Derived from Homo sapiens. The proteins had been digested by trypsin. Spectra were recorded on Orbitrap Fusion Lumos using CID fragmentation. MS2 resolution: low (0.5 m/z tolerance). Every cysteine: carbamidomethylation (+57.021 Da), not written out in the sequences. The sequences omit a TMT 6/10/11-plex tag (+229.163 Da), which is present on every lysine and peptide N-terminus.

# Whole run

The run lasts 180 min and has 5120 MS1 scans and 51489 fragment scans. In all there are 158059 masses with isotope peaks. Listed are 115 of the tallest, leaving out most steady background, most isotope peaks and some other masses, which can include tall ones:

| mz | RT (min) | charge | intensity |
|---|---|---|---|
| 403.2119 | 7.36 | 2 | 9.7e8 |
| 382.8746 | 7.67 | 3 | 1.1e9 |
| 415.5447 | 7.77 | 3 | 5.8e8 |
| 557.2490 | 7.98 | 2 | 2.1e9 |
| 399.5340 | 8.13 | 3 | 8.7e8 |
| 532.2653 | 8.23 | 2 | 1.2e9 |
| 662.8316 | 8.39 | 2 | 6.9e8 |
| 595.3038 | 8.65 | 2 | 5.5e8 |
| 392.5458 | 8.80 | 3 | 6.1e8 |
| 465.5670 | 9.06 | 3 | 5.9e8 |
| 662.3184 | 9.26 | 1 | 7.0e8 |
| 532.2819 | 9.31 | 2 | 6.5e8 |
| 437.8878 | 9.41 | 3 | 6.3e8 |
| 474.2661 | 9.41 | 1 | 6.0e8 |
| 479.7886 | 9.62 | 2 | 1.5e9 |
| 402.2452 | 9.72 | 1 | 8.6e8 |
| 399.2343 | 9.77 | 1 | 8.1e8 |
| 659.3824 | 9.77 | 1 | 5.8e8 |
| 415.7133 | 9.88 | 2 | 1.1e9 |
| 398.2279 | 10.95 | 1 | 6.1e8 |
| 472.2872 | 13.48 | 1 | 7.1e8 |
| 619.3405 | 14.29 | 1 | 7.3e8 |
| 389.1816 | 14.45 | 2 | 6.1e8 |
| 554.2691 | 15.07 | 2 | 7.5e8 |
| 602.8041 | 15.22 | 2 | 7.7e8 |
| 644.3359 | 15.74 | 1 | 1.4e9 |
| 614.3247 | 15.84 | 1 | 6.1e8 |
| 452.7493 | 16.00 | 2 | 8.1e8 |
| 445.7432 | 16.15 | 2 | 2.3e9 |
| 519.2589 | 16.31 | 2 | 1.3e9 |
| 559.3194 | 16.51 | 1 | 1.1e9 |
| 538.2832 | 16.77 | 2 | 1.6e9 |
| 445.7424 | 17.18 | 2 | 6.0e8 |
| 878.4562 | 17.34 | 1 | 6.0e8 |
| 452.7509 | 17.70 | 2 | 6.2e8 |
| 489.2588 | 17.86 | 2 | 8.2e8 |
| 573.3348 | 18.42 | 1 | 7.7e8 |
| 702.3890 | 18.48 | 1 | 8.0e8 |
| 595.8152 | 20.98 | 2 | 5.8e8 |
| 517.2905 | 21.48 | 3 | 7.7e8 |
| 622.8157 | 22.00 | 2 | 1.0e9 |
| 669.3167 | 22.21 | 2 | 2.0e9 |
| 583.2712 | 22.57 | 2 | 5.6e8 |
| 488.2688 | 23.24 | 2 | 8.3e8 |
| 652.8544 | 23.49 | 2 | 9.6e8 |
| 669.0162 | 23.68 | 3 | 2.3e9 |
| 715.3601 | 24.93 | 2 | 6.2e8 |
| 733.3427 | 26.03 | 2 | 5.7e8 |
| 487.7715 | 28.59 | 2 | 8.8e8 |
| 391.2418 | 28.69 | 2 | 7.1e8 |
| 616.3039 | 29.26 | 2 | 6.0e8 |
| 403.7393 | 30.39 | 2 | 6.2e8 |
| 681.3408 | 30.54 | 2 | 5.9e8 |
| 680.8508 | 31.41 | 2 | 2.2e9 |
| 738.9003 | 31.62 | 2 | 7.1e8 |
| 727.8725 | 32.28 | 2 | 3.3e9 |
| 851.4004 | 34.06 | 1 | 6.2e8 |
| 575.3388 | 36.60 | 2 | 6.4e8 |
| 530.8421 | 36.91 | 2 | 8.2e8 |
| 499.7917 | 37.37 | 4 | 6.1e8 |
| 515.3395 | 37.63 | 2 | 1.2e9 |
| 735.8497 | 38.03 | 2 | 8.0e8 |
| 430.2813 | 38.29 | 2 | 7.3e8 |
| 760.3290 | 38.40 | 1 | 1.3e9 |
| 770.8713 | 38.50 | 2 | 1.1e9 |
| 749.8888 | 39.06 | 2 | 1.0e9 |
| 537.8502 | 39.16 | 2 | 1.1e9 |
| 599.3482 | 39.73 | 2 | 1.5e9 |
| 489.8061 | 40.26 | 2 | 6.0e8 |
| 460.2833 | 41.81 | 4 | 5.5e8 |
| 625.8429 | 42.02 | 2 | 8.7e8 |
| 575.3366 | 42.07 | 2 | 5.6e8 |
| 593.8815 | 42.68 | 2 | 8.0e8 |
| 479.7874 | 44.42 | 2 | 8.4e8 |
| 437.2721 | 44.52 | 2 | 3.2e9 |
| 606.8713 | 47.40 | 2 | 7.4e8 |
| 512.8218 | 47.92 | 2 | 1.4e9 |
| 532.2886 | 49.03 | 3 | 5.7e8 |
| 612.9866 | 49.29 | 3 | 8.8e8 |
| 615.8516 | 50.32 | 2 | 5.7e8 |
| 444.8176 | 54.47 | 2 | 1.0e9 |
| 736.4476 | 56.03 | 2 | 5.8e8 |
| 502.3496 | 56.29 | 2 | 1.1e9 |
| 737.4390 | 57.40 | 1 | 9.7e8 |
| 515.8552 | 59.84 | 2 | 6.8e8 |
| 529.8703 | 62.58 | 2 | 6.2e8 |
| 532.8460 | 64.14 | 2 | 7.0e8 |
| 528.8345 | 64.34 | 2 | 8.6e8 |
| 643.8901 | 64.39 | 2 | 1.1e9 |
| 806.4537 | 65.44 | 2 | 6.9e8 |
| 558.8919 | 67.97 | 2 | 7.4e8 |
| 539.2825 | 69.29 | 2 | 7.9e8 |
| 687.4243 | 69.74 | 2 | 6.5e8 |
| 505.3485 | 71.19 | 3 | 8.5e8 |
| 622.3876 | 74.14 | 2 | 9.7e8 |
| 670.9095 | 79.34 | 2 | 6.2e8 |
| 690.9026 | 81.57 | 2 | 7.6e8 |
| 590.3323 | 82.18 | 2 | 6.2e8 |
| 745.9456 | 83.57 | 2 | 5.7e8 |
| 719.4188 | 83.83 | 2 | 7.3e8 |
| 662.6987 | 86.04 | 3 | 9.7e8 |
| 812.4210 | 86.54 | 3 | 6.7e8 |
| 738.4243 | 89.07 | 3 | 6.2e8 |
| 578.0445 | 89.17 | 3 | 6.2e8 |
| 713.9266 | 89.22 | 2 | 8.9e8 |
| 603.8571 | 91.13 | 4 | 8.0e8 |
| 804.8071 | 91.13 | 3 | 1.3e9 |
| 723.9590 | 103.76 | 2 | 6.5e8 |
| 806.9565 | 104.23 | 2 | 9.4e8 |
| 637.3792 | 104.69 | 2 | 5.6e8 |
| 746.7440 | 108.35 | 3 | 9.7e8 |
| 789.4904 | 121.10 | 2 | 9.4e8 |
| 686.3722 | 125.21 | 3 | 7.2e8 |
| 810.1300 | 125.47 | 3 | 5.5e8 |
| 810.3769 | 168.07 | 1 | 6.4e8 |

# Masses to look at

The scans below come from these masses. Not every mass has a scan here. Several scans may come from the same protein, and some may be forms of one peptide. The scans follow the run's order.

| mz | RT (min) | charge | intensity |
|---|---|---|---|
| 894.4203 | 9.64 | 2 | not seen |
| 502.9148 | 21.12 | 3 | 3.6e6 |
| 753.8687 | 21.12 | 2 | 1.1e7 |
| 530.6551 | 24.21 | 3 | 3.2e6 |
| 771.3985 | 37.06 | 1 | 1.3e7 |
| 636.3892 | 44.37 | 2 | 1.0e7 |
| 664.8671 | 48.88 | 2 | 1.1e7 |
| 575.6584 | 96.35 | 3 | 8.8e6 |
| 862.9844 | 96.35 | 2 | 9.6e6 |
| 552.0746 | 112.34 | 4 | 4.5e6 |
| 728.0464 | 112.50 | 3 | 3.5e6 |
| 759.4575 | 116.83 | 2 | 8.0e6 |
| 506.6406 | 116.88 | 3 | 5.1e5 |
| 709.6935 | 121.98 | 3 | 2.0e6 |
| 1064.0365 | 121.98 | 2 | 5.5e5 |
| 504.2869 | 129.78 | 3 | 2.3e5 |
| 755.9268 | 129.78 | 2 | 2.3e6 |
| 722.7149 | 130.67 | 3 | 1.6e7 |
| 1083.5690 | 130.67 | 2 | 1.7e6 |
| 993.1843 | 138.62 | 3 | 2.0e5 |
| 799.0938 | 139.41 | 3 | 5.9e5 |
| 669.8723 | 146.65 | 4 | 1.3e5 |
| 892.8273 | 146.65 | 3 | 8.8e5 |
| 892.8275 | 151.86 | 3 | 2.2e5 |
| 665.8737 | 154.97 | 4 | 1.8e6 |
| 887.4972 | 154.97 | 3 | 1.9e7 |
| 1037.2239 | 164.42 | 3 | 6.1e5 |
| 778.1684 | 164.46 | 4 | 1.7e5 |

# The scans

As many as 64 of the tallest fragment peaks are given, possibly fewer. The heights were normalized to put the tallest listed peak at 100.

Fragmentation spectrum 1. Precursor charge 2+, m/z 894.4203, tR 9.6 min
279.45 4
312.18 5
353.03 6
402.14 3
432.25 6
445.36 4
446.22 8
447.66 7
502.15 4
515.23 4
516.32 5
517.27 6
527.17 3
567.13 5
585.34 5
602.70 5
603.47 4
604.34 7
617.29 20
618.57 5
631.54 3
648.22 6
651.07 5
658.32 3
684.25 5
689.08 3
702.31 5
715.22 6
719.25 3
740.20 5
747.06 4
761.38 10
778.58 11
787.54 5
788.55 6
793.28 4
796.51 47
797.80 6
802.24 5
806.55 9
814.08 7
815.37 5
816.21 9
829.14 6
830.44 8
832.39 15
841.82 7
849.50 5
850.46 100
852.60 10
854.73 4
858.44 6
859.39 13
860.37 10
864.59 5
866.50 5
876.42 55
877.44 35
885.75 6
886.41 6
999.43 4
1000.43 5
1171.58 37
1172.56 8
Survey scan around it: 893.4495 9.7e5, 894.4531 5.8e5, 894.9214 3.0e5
Identified fragments: no ion series assigned
Matches: unknown

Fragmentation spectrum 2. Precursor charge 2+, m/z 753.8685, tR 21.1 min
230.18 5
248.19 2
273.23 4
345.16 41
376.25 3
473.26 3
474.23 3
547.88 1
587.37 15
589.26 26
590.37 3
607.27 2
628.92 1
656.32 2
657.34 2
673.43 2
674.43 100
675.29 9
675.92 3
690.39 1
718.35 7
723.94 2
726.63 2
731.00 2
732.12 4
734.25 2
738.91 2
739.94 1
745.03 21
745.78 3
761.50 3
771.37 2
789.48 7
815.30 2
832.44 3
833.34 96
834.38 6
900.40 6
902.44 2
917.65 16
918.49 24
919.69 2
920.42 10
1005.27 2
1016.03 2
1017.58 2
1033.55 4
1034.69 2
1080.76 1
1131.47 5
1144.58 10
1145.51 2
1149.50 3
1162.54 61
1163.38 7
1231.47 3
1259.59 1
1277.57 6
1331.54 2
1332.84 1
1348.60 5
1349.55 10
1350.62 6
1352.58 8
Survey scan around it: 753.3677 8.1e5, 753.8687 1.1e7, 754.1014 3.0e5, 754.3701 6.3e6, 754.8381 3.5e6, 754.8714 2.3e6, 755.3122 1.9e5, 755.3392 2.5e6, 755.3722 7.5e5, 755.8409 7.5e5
Identified fragments: 376.25: y1 +K, 587.37: y3 +PN, 674.43: y4 +S, 789.48: y5 +D, 918.49: y6 +E, 1033.55: y7 +D, 1162.54: y8 +E, 345.16: b1 +N[+0.9840], 474.23: b2 +E, 589.26: b3 +D, 718.35: b4 +E, 833.34: b5 +D, 920.42: b6 +S, 1131.47: b8 +PN, 473.26: y2-17, 657.34: y4-17, 771.37: y5-18, 900.40: y6-18, 1144.58: y8-18, 815.30: b5-18, 745.03: parent-18^2+, 590.37: b3 13C, 675.29: y4 13C, 834.38: b5 13C, 1034.69: y7 13C, 1163.38: y8 13C
Matches:
1. N[+0.9840]EDEDSPNK, 99%
Source protein: Large ribosomal subunit protein eL31 (RPL31, P62899)

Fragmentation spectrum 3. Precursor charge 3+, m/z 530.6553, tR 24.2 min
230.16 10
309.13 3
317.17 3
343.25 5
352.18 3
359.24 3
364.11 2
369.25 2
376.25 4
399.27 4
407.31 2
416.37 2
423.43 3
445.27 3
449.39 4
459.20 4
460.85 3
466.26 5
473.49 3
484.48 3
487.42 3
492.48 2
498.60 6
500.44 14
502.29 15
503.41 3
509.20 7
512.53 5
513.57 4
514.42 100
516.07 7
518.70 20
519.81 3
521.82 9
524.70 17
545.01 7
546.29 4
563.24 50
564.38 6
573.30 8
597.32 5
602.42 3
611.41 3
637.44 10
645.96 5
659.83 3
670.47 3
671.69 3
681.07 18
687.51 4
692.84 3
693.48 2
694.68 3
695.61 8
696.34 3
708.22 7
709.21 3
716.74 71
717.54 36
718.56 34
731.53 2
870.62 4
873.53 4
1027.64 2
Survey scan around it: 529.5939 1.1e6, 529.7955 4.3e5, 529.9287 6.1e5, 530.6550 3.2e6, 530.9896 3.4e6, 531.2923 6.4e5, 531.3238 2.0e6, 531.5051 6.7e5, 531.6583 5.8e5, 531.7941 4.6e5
Identified fragments: 369.25: y3 +PPR, 466.26: y4 +P, 563.24: y5 +P, 460.85: y6^2+ +K, 545.01: y8^2+ +PA, 573.30: y9^2+ +G, 637.44: y10^2+ +Q, 317.17: b1 +S, 445.27: b2 +Q, 502.29: b3 +G, 670.47: b5 +PA, 1027.64: b6 +K, 514.42: b6^2+, 611.41: b8^2+ +PP, 524.70: parent-18^3+, 503.41: b3 13C, 564.38: y5 13C
Matches:
1. SQGPAKPPPPR, 99%
Source protein: Disintegrin and metalloproteinase domain-containing protein 15 (ADAM15, Q13444)

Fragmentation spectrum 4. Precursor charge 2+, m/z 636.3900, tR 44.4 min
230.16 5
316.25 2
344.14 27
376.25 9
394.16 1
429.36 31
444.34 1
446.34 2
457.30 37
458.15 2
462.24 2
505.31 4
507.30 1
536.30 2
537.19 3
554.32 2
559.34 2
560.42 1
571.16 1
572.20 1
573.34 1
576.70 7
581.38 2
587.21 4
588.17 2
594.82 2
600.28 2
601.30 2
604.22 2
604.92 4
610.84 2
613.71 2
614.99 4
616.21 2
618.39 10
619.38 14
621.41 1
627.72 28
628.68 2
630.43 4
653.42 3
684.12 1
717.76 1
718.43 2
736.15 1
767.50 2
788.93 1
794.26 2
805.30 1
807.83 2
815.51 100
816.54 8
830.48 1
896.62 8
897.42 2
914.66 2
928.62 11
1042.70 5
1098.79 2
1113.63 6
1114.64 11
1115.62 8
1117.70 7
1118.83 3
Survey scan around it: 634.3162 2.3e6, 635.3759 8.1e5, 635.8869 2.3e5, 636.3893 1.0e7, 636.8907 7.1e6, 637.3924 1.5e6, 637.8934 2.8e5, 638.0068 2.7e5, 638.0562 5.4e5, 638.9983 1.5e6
Identified fragments: 376.25: y1 +K, 505.31: y2 +E, 619.38: y3 +N, 815.51: y5 +PV, 928.62: y6 +I, 344.14: b1 +N, 457.30: b2 +I, 653.42: b4 +PV, 767.50: b5 +N, 896.62: b6 +E, 537.19: b3-17, 316.25: a1, 429.36: a2, 627.72: parent-18^2+, 458.15: b2 13C, 816.54: y5 13C, 897.42: b6 13C
Matches:
1. NIPVNEK, 99%
Source protein: Histone deacetylase complex subunit SAP30L (SAP30L, Q9HAJ7)

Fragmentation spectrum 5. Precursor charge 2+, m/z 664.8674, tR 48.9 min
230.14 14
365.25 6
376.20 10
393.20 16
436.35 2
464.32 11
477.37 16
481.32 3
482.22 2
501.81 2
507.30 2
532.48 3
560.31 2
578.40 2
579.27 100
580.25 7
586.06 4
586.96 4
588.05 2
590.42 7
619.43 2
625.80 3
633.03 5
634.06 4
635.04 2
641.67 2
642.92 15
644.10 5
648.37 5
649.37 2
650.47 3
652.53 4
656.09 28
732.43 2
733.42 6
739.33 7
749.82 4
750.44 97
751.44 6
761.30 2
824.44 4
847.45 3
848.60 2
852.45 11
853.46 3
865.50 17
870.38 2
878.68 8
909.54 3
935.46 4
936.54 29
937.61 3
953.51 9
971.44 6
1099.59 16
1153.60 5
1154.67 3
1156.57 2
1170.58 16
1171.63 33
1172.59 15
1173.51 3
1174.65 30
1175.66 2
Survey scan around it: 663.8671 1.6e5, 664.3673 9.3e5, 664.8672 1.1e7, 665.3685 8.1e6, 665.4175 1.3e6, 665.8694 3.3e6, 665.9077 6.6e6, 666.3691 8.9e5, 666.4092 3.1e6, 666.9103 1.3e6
Identified fragments: 376.20: y1 +K, 477.37: y2 +T, 590.42: y3 +I, 750.44: y4 +C, 865.50: y5 +D, 936.54: y6 +A, 393.20: b1 +Y, 464.32: b2 +A, 579.27: b3 +D, 739.33: b4 +C, 852.45: b5 +I, 953.51: b6 +T, 732.43: y4-18, 733.42: y4-17, 847.45: y5-18, 935.46: b6-18, 365.25: a1, 436.35: a2, 824.44: a5, 656.09: parent-18^2+, 580.25: b3 13C, 751.44: y4 13C, 853.46: b5 13C, 937.61: y6 13C
Matches:
1. YADCITK, 99%
Source protein: Sentrin-specific protease 1 (SENP1, Q9P0U3)

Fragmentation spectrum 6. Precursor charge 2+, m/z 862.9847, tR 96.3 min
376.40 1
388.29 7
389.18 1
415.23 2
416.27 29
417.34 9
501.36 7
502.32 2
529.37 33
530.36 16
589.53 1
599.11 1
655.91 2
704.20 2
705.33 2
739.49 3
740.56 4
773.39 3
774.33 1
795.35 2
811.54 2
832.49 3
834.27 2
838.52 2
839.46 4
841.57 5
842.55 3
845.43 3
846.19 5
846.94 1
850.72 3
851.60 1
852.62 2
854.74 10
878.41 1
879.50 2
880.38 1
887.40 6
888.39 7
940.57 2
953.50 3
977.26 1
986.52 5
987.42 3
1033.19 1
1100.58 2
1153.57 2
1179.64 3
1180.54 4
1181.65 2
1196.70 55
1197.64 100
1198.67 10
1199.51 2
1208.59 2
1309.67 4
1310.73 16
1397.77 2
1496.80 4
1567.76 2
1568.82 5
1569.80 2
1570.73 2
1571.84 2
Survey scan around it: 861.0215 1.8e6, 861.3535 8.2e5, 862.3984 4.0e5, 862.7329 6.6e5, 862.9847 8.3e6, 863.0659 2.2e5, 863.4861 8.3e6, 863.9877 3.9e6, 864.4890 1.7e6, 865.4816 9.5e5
Identified fragments: 773.39: y8, 887.40: y9 +N, 986.52: y10 +V, 1196.70: y12 +PL, 1309.67: y13 +I, 416.27: b1 +W, 529.37: b2 +I, 739.49: b4 +PL, 838.52: b5 +V, 1179.64: y12-17, 388.29: a1, 501.36: a2, 417.34: b1 13C, 774.33: y8 13C, 987.42: y10 13C
Matches:
1. WIPLVNGGTTQGPR, 90%
Source protein: Mitochondrial Rho GTPase 2 (RHOT2, Q8IXI1)

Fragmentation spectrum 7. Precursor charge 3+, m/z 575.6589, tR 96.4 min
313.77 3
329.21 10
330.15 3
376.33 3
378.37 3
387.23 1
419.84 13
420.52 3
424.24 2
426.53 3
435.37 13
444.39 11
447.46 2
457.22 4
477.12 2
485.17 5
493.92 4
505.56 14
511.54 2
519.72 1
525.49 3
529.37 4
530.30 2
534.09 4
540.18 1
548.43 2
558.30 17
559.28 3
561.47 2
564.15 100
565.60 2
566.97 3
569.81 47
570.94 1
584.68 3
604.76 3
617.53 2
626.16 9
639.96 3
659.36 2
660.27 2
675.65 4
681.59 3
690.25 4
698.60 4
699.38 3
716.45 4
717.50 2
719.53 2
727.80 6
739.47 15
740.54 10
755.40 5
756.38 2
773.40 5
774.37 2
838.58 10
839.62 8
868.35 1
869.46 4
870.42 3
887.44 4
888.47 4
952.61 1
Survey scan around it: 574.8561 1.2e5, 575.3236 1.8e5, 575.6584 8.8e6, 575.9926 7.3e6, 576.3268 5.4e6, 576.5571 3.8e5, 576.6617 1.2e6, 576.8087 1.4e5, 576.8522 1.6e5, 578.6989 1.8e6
The same neutral mass as scan 6, in a different charge state and at about the same time. Shared peaks include scan 6's b2, b4, b5, y8 and y9.
Identified fragments: 329.21: y3 +GPR, 457.22: y4 +Q, 558.30: y5 +T, 659.36: y6 +T, 716.45: y7 +G, 773.40: y8 +G, 887.44: y9 +N, 444.39: y9^2+, 493.92: y10^2+ +V, 529.37: b2 +WI, 739.47: b4 +PL, 838.58: b5 +V, 419.84: b5^2+, 952.61: b6 +N, 505.56: b7^2+ +G, 755.40: y8-18, 869.46: y9-18, 435.37: y9-18^2+, 626.16: b10-18^2+, 569.81: parent-18^3+, 530.30: b2 13C, 559.28: y5 13C, 717.50: y7 13C, 774.37: y8 13C
Matches:
1. WIPLVNGGTTQGPR, 99%
Source protein: Mitochondrial Rho GTPase 2 (RHOT2, Q8IXI1)

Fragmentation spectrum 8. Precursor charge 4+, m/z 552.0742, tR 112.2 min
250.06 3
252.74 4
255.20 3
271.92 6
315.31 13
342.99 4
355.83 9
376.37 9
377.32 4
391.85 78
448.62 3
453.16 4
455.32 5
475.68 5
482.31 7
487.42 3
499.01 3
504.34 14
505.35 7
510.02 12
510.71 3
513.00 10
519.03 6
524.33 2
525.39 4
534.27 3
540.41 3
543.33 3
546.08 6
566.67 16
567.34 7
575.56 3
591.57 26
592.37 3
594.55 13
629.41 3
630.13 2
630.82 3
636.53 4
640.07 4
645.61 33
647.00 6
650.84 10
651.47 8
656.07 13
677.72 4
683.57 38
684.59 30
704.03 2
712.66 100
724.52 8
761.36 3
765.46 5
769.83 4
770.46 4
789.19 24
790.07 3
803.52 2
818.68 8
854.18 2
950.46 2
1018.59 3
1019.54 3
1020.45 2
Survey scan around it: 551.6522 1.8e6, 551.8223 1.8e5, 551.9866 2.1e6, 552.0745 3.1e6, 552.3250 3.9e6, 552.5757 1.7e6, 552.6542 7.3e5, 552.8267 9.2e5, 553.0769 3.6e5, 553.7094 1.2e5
Identified fragments: 629.41: y3 +KPR, 1018.59: y6 +LFE, 510.02: y6^2+, 591.57: y7^2+ +Y, 656.07: y8^2+ +E, 712.66: y9^2+ +L, 818.68: y11^2+ +PD, 854.18: y12^2+ +A, 391.85: b5^2+, 513.00: b7^2+ +LE, 594.55: b8^2+ +Y, 650.84: b9^2+ +L, 724.52: b10^2+ +F, 789.19: b11^2+ +E, 645.61: b12^3+ +K, 482.31: b2-17, 765.46: b5-17, 315.31: a1 or y3^2+
Matches:
1. LRAPDLEYLFEKPR, 99%
Source protein: Succinate dehydrogenase assembly factor 2, mitochondrial (SDHAF2, Q9NX18)

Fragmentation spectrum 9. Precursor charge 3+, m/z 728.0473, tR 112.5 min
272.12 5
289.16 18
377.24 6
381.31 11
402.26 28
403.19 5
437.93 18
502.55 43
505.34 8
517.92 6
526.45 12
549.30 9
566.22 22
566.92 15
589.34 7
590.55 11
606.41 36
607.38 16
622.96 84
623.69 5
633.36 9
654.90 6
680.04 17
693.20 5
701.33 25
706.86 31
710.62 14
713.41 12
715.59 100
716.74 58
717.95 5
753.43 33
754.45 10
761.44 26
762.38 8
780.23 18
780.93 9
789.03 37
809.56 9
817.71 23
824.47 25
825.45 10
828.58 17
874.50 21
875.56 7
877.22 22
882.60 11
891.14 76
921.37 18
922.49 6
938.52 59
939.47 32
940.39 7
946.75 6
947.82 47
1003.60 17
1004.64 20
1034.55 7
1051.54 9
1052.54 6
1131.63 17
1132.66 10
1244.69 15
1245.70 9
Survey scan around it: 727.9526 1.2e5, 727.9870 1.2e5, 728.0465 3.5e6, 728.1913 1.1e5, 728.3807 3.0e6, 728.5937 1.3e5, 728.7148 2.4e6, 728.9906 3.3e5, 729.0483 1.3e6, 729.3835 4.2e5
Identified fragments: 289.16: y2 +NR, 402.26: y3 +L, 549.30: y4 +F, 606.41: y5 +G, 753.43: y6 +M[+15.9949], 824.47: y7 +A, 938.52: y8 +N, 1051.54: y9 +L, 526.45: y9^2+, 590.55: y10^2+ +Q, 654.90: y11^2+ +E, 377.24: b1 +F, 505.34: b2 +Q, 633.36: b3 +Q, 761.44: b4 +Q, 874.50: b5 +L, 437.93: b5^2+, 1003.60: b6 +E, 502.55: b6^2+, 1131.63: b7 +Q, 1244.69: b8 +L, 622.96: b8^2+, 680.04: b9^2+ +N, 715.59: b10^2+ +A, 789.03: b11^2+ +M[+15.9949], 817.71: b12^2+ +G, 891.14: b13^2+ +F, 947.82: b14^2+ +L, 1004.64: b15^2+ +N, 272.12: y2-17, 589.34: y5-17, 1034.55: y9-17, 403.19: y3 13C, 607.38: y5 13C, 754.45: y6 13C, 762.38: b4 13C, 825.45: y7 13C, 875.56: b5 13C, 939.47: y8 13C, 1052.54: y9 13C, 1132.66: b7 13C, 1245.70: b8 13C
Matches:
1. FQQQLEQLNAM[+15.9949]GFLNR, 98%
Source protein: Ubiquilin-2 (UBQLN2, Q9UHD9)

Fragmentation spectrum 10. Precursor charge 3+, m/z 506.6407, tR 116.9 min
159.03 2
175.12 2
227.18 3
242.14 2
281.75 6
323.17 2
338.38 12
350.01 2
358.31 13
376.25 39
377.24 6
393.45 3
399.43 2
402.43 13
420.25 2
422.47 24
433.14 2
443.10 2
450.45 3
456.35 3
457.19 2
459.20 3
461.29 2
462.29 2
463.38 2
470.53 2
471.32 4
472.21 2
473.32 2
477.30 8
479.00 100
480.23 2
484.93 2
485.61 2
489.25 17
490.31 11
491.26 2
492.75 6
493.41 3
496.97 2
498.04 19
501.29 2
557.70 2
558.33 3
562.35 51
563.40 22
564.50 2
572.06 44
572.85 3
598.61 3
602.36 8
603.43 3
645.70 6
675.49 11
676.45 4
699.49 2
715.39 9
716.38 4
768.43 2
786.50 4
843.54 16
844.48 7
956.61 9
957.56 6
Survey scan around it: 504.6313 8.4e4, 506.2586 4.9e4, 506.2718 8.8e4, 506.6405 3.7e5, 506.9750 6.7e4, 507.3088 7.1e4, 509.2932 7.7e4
Identified fragments: 376.25: y1 +K, 562.35: y2 +W, 281.75: y2^2+, 675.49: y3 +L, 338.38: y3^2+, 402.43: y4^2+ +Q, 489.25: b3 +SDG, 602.36: b4 +L, 715.39: b5 +L, 843.54: b6 +Q, 422.47: b6^2+, 956.61: b7 +L, 479.00: b7^2+, 572.06: b8^2+ +W, 786.50: y4-17, 471.32: b3-18, 461.29: a3, 358.31: y1-18 or b5^2+, 159.03: W immonium, 377.24: y1 13C, 563.40: y2 13C, 603.43: b4 13C, 676.45: y3 13C, 716.38: b5 13C, 844.48: b6 13C, 957.56: b7 13C
Matches:
1. SDGLLQLWK, 99%
Source protein: Pleckstrin homology-like domain family A member 1 (PHLDA1, Q8WV24)

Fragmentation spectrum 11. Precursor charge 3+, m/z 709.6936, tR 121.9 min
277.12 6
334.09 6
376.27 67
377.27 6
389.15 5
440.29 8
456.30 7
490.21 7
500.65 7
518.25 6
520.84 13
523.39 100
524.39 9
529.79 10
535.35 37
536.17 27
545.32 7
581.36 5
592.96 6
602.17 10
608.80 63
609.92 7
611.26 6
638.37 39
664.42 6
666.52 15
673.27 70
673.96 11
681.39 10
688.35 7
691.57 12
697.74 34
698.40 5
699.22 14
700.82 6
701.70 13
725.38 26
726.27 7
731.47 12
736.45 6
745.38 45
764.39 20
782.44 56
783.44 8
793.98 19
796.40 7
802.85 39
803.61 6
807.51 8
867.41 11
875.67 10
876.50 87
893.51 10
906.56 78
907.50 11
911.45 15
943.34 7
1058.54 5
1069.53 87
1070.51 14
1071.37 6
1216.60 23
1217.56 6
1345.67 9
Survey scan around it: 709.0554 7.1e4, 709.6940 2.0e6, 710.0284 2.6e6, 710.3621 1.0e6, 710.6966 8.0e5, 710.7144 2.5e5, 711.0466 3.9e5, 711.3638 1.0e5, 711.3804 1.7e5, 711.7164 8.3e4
Identified fragments: 376.27: y1 +K, 523.39: y2 +F, 638.37: y3 +D, 725.38: y4 +S, 782.44: y5 +G, 911.45: y6 +E, 456.30: y6^2+, 1058.54: y7 +F, 529.79: y7^2+, 611.26: y8^2+ +Y, 545.32: b3 +VSE, 807.51: b5 +FD, 906.56: b6 +V, 1069.53: b7 +Y, 535.35: b7^2+, 1216.60: b8 +F, 608.80: b8^2+, 1345.67: b9 +E, 673.27: b9^2+, 701.70: b10^2+ +G, 745.38: b11^2+ +S, 802.85: b12^2+ +D, 876.50: b13^2+ +F, 764.39: y5-18, 893.51: y6-18, 520.84: y7-18^2+, 736.45: b11-18^2+, 793.98: b12-18^2+, 867.41: b13-18^2+, 377.27: y1 13C, 524.39: y2 13C, 726.27: y4 13C, 783.44: y5 13C, 907.50: b6 13C, 1070.51: b7 13C, 1217.56: b8 13C
Matches:
1. VSEFDVYFEGSDFK, 99%
Source protein: Protein SHQ1 homolog (SHQ1, Q6PI26)

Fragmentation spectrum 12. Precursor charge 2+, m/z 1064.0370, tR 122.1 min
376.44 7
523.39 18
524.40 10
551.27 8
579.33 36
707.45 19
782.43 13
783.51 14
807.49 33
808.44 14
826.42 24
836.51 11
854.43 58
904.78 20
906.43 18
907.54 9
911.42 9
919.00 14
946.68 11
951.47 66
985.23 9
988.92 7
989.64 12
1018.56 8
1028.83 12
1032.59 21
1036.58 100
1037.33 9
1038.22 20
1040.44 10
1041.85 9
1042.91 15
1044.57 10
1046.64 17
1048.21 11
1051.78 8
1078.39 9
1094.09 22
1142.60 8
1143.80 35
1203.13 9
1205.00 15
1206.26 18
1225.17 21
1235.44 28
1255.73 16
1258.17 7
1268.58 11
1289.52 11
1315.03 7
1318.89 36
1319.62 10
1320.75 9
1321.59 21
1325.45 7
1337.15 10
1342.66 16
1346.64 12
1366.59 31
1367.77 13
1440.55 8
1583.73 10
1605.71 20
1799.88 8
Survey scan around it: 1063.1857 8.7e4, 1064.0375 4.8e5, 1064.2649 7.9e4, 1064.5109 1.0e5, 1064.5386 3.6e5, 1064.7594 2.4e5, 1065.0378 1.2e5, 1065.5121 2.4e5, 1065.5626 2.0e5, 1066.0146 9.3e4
The same neutral mass as scan 11, in a different charge state and at about the same time. Recurring here: that scan's b5, b6, y1, y2, y5 and y6.
Identified fragments: 376.44: y1 +K, 523.39: y2 +F, 782.43: y5 +GSD, 911.42: y6 +E, 807.49: b5, 906.43: b6 +V, 707.45: y4-18, 1051.78: b7-18, 808.44: b5 13C, 907.54: b6 13C
Matches:
1. VSEFDVYFEGSDFK, 90%
Source protein: Protein SHQ1 homolog (SHQ1, Q6PI26)

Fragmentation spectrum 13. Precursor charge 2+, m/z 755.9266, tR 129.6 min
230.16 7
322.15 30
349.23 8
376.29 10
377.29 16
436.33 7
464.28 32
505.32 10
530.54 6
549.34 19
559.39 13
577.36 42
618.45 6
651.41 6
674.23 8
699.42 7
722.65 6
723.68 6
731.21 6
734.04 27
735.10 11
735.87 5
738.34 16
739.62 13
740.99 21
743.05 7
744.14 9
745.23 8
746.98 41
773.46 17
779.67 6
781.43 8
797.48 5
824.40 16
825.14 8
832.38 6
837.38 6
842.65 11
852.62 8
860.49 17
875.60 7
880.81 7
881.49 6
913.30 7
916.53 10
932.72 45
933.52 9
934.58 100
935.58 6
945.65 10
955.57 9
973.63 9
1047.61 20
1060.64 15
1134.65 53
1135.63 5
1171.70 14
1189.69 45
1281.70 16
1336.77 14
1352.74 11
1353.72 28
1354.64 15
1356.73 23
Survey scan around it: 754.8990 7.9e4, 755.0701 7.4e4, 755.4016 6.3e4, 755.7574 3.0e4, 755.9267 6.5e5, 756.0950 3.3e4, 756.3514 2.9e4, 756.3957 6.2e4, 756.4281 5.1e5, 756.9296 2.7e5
Identified fragments: 322.15: y2 +FR, 651.41: y5 +LSE, 738.34: y6 +S, 837.38: y7 +V, 934.58: y8 +P, 1047.61: y9 +L, 1134.65: y10 +S, 377.29: b1 +F, 464.28: b2 +S, 577.36: b3 +L, 773.46: b5 +PV, 860.49: b6 +S, 973.63: b7 +L, 1060.64: b8 +S, 1189.69: b9 +E, 1336.77: b10 +F, 916.53: y8-18, 559.39: b3-18, 955.57: b7-18, 1171.70: b9-18, 349.23: a1, 436.33: a2, 549.34: a3, 945.65: a7, 746.98: parent-18^2+, 935.58: y8 13C, 1135.63: y10 13C
Matches:
1. FSLPVSLSEFR, 99%
Source protein: GATOR1 complex protein NPRL3 (NPRL3, Q12980)

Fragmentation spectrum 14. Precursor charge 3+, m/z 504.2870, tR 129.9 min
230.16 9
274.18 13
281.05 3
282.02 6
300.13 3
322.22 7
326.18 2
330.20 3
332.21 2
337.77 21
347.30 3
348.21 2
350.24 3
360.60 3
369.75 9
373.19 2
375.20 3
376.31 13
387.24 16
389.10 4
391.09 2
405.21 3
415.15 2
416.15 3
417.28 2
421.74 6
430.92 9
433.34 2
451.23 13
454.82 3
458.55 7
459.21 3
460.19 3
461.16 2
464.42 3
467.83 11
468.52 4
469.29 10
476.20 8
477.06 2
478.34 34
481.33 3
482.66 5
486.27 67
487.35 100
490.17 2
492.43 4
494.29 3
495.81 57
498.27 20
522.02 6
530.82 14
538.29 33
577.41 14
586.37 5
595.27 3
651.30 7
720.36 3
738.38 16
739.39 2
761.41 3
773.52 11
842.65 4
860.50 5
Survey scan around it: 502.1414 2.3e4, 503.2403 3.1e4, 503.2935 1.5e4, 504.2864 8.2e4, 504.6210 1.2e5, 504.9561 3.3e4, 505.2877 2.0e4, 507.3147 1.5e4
The same neutral mass as scan 13, at another charge and at about the same time. Recurring here: that scan's b2, b3, b5, b6, y2, y5 and y6.
Identified fragments: 322.22: y2 +FR, 451.23: y3 +E, 538.29: y4 +S, 651.30: y5 +L, 326.18: y5^2+, 738.38: y6 +S, 369.75: y6^2+, 467.83: y8^2+ +PV, 464.42: b2 +FS, 577.41: b3 +L, 337.77: b4^2+ +P, 773.52: b5 +V, 387.24: b5^2+, 860.50: b6 +S, 430.92: b6^2+, 487.35: b7^2+ +L, 530.82: b8^2+ +S, 478.34: b7-18^2+, 498.27: parent-18^3+, 739.39: y6 13C
Matches:
1. FSLPVSLSEFR, 99%
Source protein: GATOR1 complex protein NPRL3 (NPRL3, Q12980)

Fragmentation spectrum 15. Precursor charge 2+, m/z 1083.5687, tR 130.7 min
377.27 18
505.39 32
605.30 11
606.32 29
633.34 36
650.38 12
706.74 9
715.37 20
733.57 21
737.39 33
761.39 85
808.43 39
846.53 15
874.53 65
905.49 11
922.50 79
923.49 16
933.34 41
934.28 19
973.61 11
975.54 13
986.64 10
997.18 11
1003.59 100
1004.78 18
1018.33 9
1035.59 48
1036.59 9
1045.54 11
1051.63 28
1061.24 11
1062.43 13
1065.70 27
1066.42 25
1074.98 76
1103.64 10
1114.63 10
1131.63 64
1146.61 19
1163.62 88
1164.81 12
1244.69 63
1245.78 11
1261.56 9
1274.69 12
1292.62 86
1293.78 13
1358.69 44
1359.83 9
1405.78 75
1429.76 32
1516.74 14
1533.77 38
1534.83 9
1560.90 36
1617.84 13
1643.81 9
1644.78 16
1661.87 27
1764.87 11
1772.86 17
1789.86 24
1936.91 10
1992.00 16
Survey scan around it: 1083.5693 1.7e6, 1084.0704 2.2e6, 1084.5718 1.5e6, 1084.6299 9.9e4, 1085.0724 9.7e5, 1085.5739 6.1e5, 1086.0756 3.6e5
Compared with scan 9, the neutral mass is about 16.00 Da lighter. Recurring here: scan 9's b2, b3, b4, b5, b6, b7, b8 and y5. Moved by the same mass: scan 9's y6 to 737.39, y7 to 808.43, y8 to 922.50, y9 to 1035.59.
Identified fragments: 606.32: y5, 737.39: y6 +M, 808.43: y7 +A, 922.50: y8 +N, 1035.59: y9 +L, 1163.62: y10 +Q, 1292.62: y11 +E, 1405.78: y12 +L, 1533.77: y13 +Q, 1661.87: y14 +Q, 1789.86: y15 +Q, 377.27: b1 +F, 505.39: b2 +Q, 633.34: b3 +Q, 761.39: b4 +Q, 874.53: b5 +L, 1003.59: b6 +E, 1131.63: b7 +Q, 1244.69: b8 +L, 1358.69: b9 +N, 1429.76: b10 +A, 1560.90: b11 +M, 1617.84: b12 +G, 1764.87: b13 +F, 1992.00: b15 +LN, 905.49: y8-17, 1146.61: y10-17, 1274.69: y11-18, 1516.74: y13-17, 1643.81: y14-18, 1644.78: y14-17, 1772.86: y15-17, 986.64: b6-17, 1114.63: b7-17, 605.30: a3, 846.53: a5, 975.54: a6, 1103.64: a7, 1074.98: parent-18^2+, 923.49: y8 13C, 1004.78: b6 13C, 1036.59: y9 13C, 1164.81: y10 13C, 1245.78: b8 13C, 1293.78: y11 13C, 1359.83: b9 13C, 1534.83: y13 13C
Matches:
1. FQQQLEQLNAMGFLNR, 99%
Source protein: Ubiquilin-2 (UBQLN2, Q9UHD9)

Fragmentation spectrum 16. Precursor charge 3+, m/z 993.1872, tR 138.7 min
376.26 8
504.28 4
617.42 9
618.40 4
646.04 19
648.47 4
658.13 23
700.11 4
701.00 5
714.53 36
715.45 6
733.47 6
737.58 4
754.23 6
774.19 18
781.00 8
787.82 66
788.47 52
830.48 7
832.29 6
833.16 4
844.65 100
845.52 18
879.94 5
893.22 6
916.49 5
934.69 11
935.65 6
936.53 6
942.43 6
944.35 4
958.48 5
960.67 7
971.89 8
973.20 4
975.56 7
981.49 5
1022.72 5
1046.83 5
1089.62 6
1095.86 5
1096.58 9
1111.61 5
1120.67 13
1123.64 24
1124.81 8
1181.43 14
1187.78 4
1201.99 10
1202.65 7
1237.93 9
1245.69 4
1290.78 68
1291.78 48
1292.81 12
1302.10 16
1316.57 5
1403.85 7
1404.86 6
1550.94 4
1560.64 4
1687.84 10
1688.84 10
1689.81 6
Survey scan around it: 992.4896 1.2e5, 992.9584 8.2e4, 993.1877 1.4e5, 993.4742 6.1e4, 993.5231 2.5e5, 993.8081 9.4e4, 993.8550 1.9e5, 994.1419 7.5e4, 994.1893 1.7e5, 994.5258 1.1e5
Identified fragments: 376.26: y1 +K, 504.28: y2 +Q, 617.42: y3 +I, 934.69: y6 +FGI, 1290.78: y9 +PMQ, 646.04: y9^2+, 1403.85: y10 +I, 1550.94: y11 +F, 737.58: b5, 658.13: b10^2+, 714.53: b11^2+ +L, 787.82: b12^2+ +F, 1687.84: b13 +I, 844.65: b13^2+, 893.22: b14^2+ +P, 958.48: b15^2+ +M, 1022.72: b16^2+ +Q, 1237.93: b20^2+, 1302.10: b21^2+ +Q, 618.40: y3 13C, 935.65: y6 13C, 1291.78: y9 13C, 1404.86: y10 13C, 1688.84: b13 13C
Matches:
1. VEAAHCAACDLFIPMQFGIIQK, 99%
Source protein: A-kinase anchor protein 8-like (AKAP8L, Q9ULX6)

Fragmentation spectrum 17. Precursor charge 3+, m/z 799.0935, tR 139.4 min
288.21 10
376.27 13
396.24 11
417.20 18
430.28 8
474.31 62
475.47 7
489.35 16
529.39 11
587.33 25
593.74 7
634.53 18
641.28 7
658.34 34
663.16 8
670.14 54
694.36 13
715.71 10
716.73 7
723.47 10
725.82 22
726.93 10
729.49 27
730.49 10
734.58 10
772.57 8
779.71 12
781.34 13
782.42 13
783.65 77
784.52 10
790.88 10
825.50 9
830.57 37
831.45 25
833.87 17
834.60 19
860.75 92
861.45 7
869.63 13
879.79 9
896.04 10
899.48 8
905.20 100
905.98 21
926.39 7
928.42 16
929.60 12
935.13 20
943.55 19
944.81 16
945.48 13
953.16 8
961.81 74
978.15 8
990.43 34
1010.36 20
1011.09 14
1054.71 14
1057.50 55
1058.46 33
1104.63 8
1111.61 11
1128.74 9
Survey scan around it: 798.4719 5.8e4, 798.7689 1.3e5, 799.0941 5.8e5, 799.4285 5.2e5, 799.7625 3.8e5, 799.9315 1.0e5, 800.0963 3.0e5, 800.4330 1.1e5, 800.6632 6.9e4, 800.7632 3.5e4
Identified fragments: 288.21: y2 +LR, 417.20: y3 +E, 474.31: y4 +G, 587.33: y5 +L, 658.34: y6 +A, 729.49: y7 +A, 830.57: y8 +T, 943.55: y9 +L, 1128.74: y11 +GQ, 670.14: y13^2+ +PL, 734.58: y14^2+ +E, 834.60: y16^2+ +AE, 935.13: y18^2+ +NS, 430.28: b2 +AE, 928.42: b7, 1057.50: b8 +E, 634.53: b10^2+ +PL, 663.16: b11^2+ +G, 783.65: b13^2+ +QL, 833.87: b14^2+ +T, 905.20: b16^2+ +AA, 961.81: b17^2+ +L, 990.43: b18^2+ +G, 1054.71: b19^2+ +E, 782.42: b6-17, 860.75: b15-18^2+, 896.04: b16-18^2+, 475.47: y4 13C, 730.49: y7 13C, 831.45: y8 13C, 929.60: b7 13C, 1058.46: b8 13C
Matches:
1. AEPNSAEEPLGQLTAALGELR, 99%
Source protein: Fanconi anemia group A protein (FANCA, O15360)

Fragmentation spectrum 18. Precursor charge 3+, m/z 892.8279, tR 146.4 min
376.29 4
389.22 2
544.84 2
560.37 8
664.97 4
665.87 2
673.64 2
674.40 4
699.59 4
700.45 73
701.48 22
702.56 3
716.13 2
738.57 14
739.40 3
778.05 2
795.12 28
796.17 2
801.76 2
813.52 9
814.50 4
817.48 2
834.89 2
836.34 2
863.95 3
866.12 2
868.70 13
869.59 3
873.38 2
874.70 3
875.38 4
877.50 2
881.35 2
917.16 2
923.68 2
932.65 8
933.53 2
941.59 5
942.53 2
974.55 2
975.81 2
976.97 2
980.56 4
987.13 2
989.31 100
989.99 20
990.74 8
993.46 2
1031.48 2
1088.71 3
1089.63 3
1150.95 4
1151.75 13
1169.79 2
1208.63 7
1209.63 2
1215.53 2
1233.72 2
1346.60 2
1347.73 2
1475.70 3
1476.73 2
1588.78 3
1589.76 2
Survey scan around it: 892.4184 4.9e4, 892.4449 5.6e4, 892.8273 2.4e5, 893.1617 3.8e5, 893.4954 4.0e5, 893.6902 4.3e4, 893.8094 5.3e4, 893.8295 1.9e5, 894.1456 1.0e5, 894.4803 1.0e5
Identified fragments: 376.29: y1 +K, 700.45: y4 +PNL, 813.52: y5 +I, 941.59: y6 +Q, 1088.71: y7 +F, 674.40: b4, 974.55: b7 +GNE, 1089.63: b8 +D, 1233.72: b10 +GS, 1346.60: b11 +I, 1475.70: b12 +E, 738.57: b12^2+, 1588.78: b13 +I, 795.12: b13^2+, 868.70: b14^2+ +F, 932.65: b15^2+ +Q, 989.31: b16^2+ +I, 664.97: b11-18^2+, 701.48: y4 13C, 814.50: y5 13C, 942.53: y6 13C, 1347.73: b11 13C, 1476.73: b12 13C, 1589.76: b13 13C
Matches:
1. IM[+15.9949]ALGNEDGSIEIFQIPNLK, 99%
Source protein: Gem-associated protein 5 (GEMIN5, Q8TEQ6)

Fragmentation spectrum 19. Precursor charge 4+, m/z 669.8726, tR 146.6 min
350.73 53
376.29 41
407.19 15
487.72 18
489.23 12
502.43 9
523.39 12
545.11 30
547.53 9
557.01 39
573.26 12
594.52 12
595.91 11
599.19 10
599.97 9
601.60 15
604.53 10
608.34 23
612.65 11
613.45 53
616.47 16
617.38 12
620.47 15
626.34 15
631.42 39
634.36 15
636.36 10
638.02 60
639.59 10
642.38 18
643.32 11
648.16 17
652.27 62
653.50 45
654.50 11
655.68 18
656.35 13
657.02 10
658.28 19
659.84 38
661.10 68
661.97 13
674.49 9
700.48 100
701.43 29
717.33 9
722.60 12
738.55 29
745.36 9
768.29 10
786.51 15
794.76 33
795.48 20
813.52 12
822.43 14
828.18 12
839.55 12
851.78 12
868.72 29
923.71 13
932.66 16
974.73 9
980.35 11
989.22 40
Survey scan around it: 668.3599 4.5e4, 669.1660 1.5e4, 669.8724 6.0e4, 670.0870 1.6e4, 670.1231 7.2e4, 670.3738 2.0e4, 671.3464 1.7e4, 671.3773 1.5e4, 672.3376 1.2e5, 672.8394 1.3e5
Same neutral mass as scan 18, at another charge and at about the same time. Recurring here: that scan's b4, b12^2+, b14^2+, b15^2+, b16^2+, y1, y4 and y5.
Identified fragments: 376.29: y1 +K, 489.23: y2 +L, 700.48: y4 +PN, 350.73: y4^2+, 813.52: y5 +I, 722.60: y10^2+, 674.49: b4, 738.55: b12^2+, 868.72: b14^2+ +IF, 932.66: b15^2+ +Q, 989.22: b16^2+ +I, 656.35: b4-18, 794.76: y12^2+ or b13^2+, 701.43: y4 13C
Matches:
1. IM[+15.9949]ALGNEDGSIEIFQIPNLK, 99%
Source protein: Gem-associated protein 5 (GEMIN5, Q8TEQ6)

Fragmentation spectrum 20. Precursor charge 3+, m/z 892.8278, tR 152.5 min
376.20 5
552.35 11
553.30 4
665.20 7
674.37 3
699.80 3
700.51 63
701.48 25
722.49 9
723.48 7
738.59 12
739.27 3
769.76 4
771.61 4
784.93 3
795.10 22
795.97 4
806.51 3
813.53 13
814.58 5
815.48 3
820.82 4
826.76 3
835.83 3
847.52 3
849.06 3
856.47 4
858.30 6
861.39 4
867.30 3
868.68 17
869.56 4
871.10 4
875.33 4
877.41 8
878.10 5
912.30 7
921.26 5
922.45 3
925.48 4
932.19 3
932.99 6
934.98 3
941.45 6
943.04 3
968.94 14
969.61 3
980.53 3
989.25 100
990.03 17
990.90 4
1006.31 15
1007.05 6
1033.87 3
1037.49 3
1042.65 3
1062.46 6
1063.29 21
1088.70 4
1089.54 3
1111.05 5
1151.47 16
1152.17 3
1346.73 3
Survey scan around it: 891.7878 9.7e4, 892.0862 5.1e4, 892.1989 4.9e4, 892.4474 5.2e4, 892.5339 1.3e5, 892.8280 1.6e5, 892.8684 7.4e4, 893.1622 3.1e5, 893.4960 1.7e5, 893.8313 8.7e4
Same neutral mass as scan 19, in a different charge state, but 6 min later. Shared peaks include that scan's b4, b12^2+, b14^2+, b16^2+, y1, y4, y5 and y10^2+.
Identified fragments: 376.20: y1 +K, 700.51: y4 +PNL, 813.53: y5 +I, 941.45: y6 +Q, 1088.70: y7 +F, 722.49: y10^2+ +IEI, 674.37: b4, 1346.73: b11, 738.59: b12^2+ +E, 868.68: b14^2+ +IF, 989.25: b16^2+ +QI, 1037.49: b17^2+ +P, 1151.47: b19^2+ +NL, 701.48: y4 13C, 814.58: y5 13C
Matches:
1. IM[+15.9949]ALGNEDGSIEIFQIPNLK, 90%
Source protein: Gem-associated protein 5 (GEMIN5, Q8TEQ6)

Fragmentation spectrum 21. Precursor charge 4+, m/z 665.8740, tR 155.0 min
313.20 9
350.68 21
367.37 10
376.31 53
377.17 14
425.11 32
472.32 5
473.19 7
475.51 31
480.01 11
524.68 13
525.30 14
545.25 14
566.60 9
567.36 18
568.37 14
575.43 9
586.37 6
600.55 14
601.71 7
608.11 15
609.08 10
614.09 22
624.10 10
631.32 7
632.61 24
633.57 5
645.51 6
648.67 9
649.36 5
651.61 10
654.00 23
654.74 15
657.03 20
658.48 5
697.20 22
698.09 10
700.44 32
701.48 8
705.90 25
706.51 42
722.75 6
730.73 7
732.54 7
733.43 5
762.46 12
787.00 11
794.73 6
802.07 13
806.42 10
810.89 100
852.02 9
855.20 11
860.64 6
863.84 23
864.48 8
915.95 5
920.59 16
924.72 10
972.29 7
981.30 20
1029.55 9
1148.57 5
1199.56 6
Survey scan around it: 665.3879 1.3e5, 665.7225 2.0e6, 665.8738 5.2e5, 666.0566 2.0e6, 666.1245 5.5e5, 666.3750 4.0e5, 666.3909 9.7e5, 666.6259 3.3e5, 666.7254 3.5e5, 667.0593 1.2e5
Against scan 19, the neutral mass is about 15.99 Da lighter. Recurring here: that scan's y1, y4, y4^2+ and y10^2+. Moved by the same mass, divided by the ion's charge: scan 19's b4 to 658.48, b14^2+ to 860.64, b15^2+ to 924.72, b16^2+ to 981.30.
Identified fragments: 376.31: y1 +K, 700.44: y4 +PNL, 350.68: y4^2+, 722.75: y10^2+, 794.73: y12^2+ +GS, 852.02: y13^2+ +D, 545.25: b3 +IMA, 658.48: b4 +L, 787.00: b13^2+, 860.64: b14^2+ +F, 924.72: b15^2+ +Q, 981.30: b16^2+ +I, 1029.55: b17^2+ +P, 472.32: y2-17, 586.37: y3-17, 1199.56: b10-18, 600.55: b10-18^2+, 377.17: y1 13C, 701.48: y4 13C
Matches:
1. IMALGNEDGSIEIFQIPNLK, 90%
Source protein: Gem-associated protein 5 (GEMIN5, Q8TEQ6)

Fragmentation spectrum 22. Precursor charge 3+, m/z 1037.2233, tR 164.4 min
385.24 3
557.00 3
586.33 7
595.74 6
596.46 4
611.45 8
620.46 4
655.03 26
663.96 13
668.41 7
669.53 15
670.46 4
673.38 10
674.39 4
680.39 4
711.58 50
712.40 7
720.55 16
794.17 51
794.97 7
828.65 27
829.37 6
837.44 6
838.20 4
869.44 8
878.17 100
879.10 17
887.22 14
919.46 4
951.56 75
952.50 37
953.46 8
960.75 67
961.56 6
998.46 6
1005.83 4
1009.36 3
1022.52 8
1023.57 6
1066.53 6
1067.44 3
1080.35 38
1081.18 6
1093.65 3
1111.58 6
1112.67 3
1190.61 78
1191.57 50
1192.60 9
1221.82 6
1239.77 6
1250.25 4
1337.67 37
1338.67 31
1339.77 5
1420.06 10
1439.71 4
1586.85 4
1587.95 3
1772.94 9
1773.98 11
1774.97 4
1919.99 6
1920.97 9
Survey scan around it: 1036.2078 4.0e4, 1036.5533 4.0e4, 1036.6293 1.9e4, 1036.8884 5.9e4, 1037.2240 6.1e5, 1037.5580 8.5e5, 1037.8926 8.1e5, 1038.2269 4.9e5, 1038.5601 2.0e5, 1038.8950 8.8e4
Identified fragments: 385.24: y3 +LPR, 611.45: y5 +PE, 668.41: y6 +G, 951.56: y8 +PW, 1022.52: y9 +A, 1190.61: y11 +PA, 595.74: y11^2+, 1337.67: y12 +F, 669.53: y12^2+, 586.33: b4, 673.38: b5 +S, 869.44: b7 +PV, 998.46: b8 +E, 1111.58: b9 +L, 1239.77: b10 +Q, 663.96: b11^2+ +S, 1439.71: b12 +L, 720.55: b12^2+, 1586.85: b13 +F, 794.17: b13^2+, 1772.94: b15 +SV, 887.22: b15^2+, 1919.99: b16 +F, 960.75: b16^2+, 1080.35: b19^2+ +PAA, 1250.25: b22^2+ +PWG, 1420.06: b25^2+ +PEL, 655.03: b11-18^2+, 828.65: b14-18^2+, 878.17: b15-18^2+, 674.39: b5 13C, 952.50: y8 13C, 1023.57: y9 13C, 1112.67: b9 13C, 1191.57: y11 13C, 1338.67: y12 13C, 1587.95: b13 13C, 1773.98: b15 13C
Matches:
1. DGALSPVELQSLFSVFPAAPWGPELPR, 99%
Source protein: Mitochondrial Rho GTPase 2 (RHOT2, Q8IXI1)

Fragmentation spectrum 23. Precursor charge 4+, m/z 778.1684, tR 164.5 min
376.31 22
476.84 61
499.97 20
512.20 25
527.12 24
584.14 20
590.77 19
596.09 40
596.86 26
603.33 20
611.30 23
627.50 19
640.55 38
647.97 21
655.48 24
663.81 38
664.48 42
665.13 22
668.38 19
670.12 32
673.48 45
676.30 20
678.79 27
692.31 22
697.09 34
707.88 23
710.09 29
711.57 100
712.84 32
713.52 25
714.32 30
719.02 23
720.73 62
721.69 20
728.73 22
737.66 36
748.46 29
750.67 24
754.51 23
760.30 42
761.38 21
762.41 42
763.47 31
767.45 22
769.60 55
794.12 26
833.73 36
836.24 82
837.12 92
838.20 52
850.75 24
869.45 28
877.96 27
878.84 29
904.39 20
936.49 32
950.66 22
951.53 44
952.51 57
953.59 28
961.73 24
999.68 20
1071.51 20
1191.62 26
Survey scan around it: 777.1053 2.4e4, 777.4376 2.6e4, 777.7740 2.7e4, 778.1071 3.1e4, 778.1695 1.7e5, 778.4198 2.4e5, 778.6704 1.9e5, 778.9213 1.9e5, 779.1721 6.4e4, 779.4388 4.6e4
Same neutral mass as scan 22, at another charge and at about the same time. Shared peaks include that scan's b5, b7, b13^2+, y5, y6, y8 and y11^2+.
Identified fragments: 611.30: y5, 668.38: y6 +G, 951.53: y8 +PW, 596.09: y11^2+ +PAA, 719.02: y13^2+ +VF, 762.41: y14^2+ +S, 836.24: y15^2+ +F, 936.49: y17^2+ +SL, 673.48: b5, 869.45: b7 +PV, 794.12: b13^2+
Matches:
1. DGALSPVELQSLFSVFPAAPWGPELPR, 90%
Source protein: Mitochondrial Rho GTPase 2 (RHOT2, Q8IXI1)

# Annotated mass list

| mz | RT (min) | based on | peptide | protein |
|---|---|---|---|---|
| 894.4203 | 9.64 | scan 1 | unknown | - |
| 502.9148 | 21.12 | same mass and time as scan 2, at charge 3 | N[+0.9840]EDEDSPNK | RPL31 |
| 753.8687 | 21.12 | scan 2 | N[+0.9840]EDEDSPNK | RPL31 |
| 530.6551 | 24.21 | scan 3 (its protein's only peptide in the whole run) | SQGPAKPPPPR | ADAM15 (rests on one peptide) |
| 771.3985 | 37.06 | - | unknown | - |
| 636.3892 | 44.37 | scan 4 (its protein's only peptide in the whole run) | NIPVNEK | SAP30L (rests on one peptide) |
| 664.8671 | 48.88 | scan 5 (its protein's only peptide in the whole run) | YADCITK | SENP1 (rests on one peptide) |
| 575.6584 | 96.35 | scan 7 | WIPLVNGGTTQGPR | RHOT2 |
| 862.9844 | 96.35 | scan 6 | WIPLVNGGTTQGPR | RHOT2 |
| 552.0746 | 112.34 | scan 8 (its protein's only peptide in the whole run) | LRAPDLEYLFEKPR | SDHAF2 (rests on one peptide) |
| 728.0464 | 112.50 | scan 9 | FQQQLEQLNAM[+15.9949]GFLNR | UBQLN2 |
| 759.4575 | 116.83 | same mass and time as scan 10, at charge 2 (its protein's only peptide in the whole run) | SDGLLQLWK | PHLDA1 (rests on one peptide) |
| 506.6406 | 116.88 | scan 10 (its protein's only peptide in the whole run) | SDGLLQLWK | PHLDA1 (rests on one peptide) |
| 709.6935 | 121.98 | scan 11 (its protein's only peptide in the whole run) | VSEFDVYFEGSDFK | SHQ1 (rests on one peptide) |
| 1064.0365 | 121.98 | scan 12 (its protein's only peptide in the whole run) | VSEFDVYFEGSDFK | SHQ1 (rests on one peptide) |
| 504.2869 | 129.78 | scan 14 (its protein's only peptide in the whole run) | FSLPVSLSEFR | NPRL3 (rests on one peptide) |
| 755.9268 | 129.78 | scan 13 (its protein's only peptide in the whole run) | FSLPVSLSEFR | NPRL3 (rests on one peptide) |
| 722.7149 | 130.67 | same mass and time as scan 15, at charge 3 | FQQQLEQLNAMGFLNR | UBQLN2 |
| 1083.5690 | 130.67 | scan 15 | FQQQLEQLNAMGFLNR | UBQLN2 |
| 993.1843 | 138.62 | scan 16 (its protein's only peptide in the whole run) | VEAAHCAACDLFIPMQFGIIQK | AKAP8L (rests on one peptide) |
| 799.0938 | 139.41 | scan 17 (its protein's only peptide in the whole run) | AEPNSAEEPLGQLTAALGELR | FANCA (rests on one peptide) |
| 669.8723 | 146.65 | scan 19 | IM[+15.9949]ALGNEDGSIEIFQIPNLK | GEMIN5 |
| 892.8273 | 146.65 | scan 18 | IM[+15.9949]ALGNEDGSIEIFQIPNLK | GEMIN5 |
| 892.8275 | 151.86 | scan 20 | IM[+15.9949]ALGNEDGSIEIFQIPNLK | GEMIN5 |
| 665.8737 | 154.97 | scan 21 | IMALGNEDGSIEIFQIPNLK | GEMIN5 |
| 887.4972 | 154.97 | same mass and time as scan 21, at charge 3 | IMALGNEDGSIEIFQIPNLK | GEMIN5 |
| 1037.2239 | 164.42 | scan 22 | DGALSPVELQSLFSVFPAAPWGPELPR | RHOT2 |
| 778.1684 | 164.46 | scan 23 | DGALSPVELQSLFSVFPAAPWGPELPR | RHOT2 |

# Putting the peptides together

- Scans 6, 7, 22 and 23: 2 peptides of Mitochondrial Rho GTPase 2 (RHOT2, Q8IXI1). These scans cover residues 97-110 and 321-347 of its 618 residues.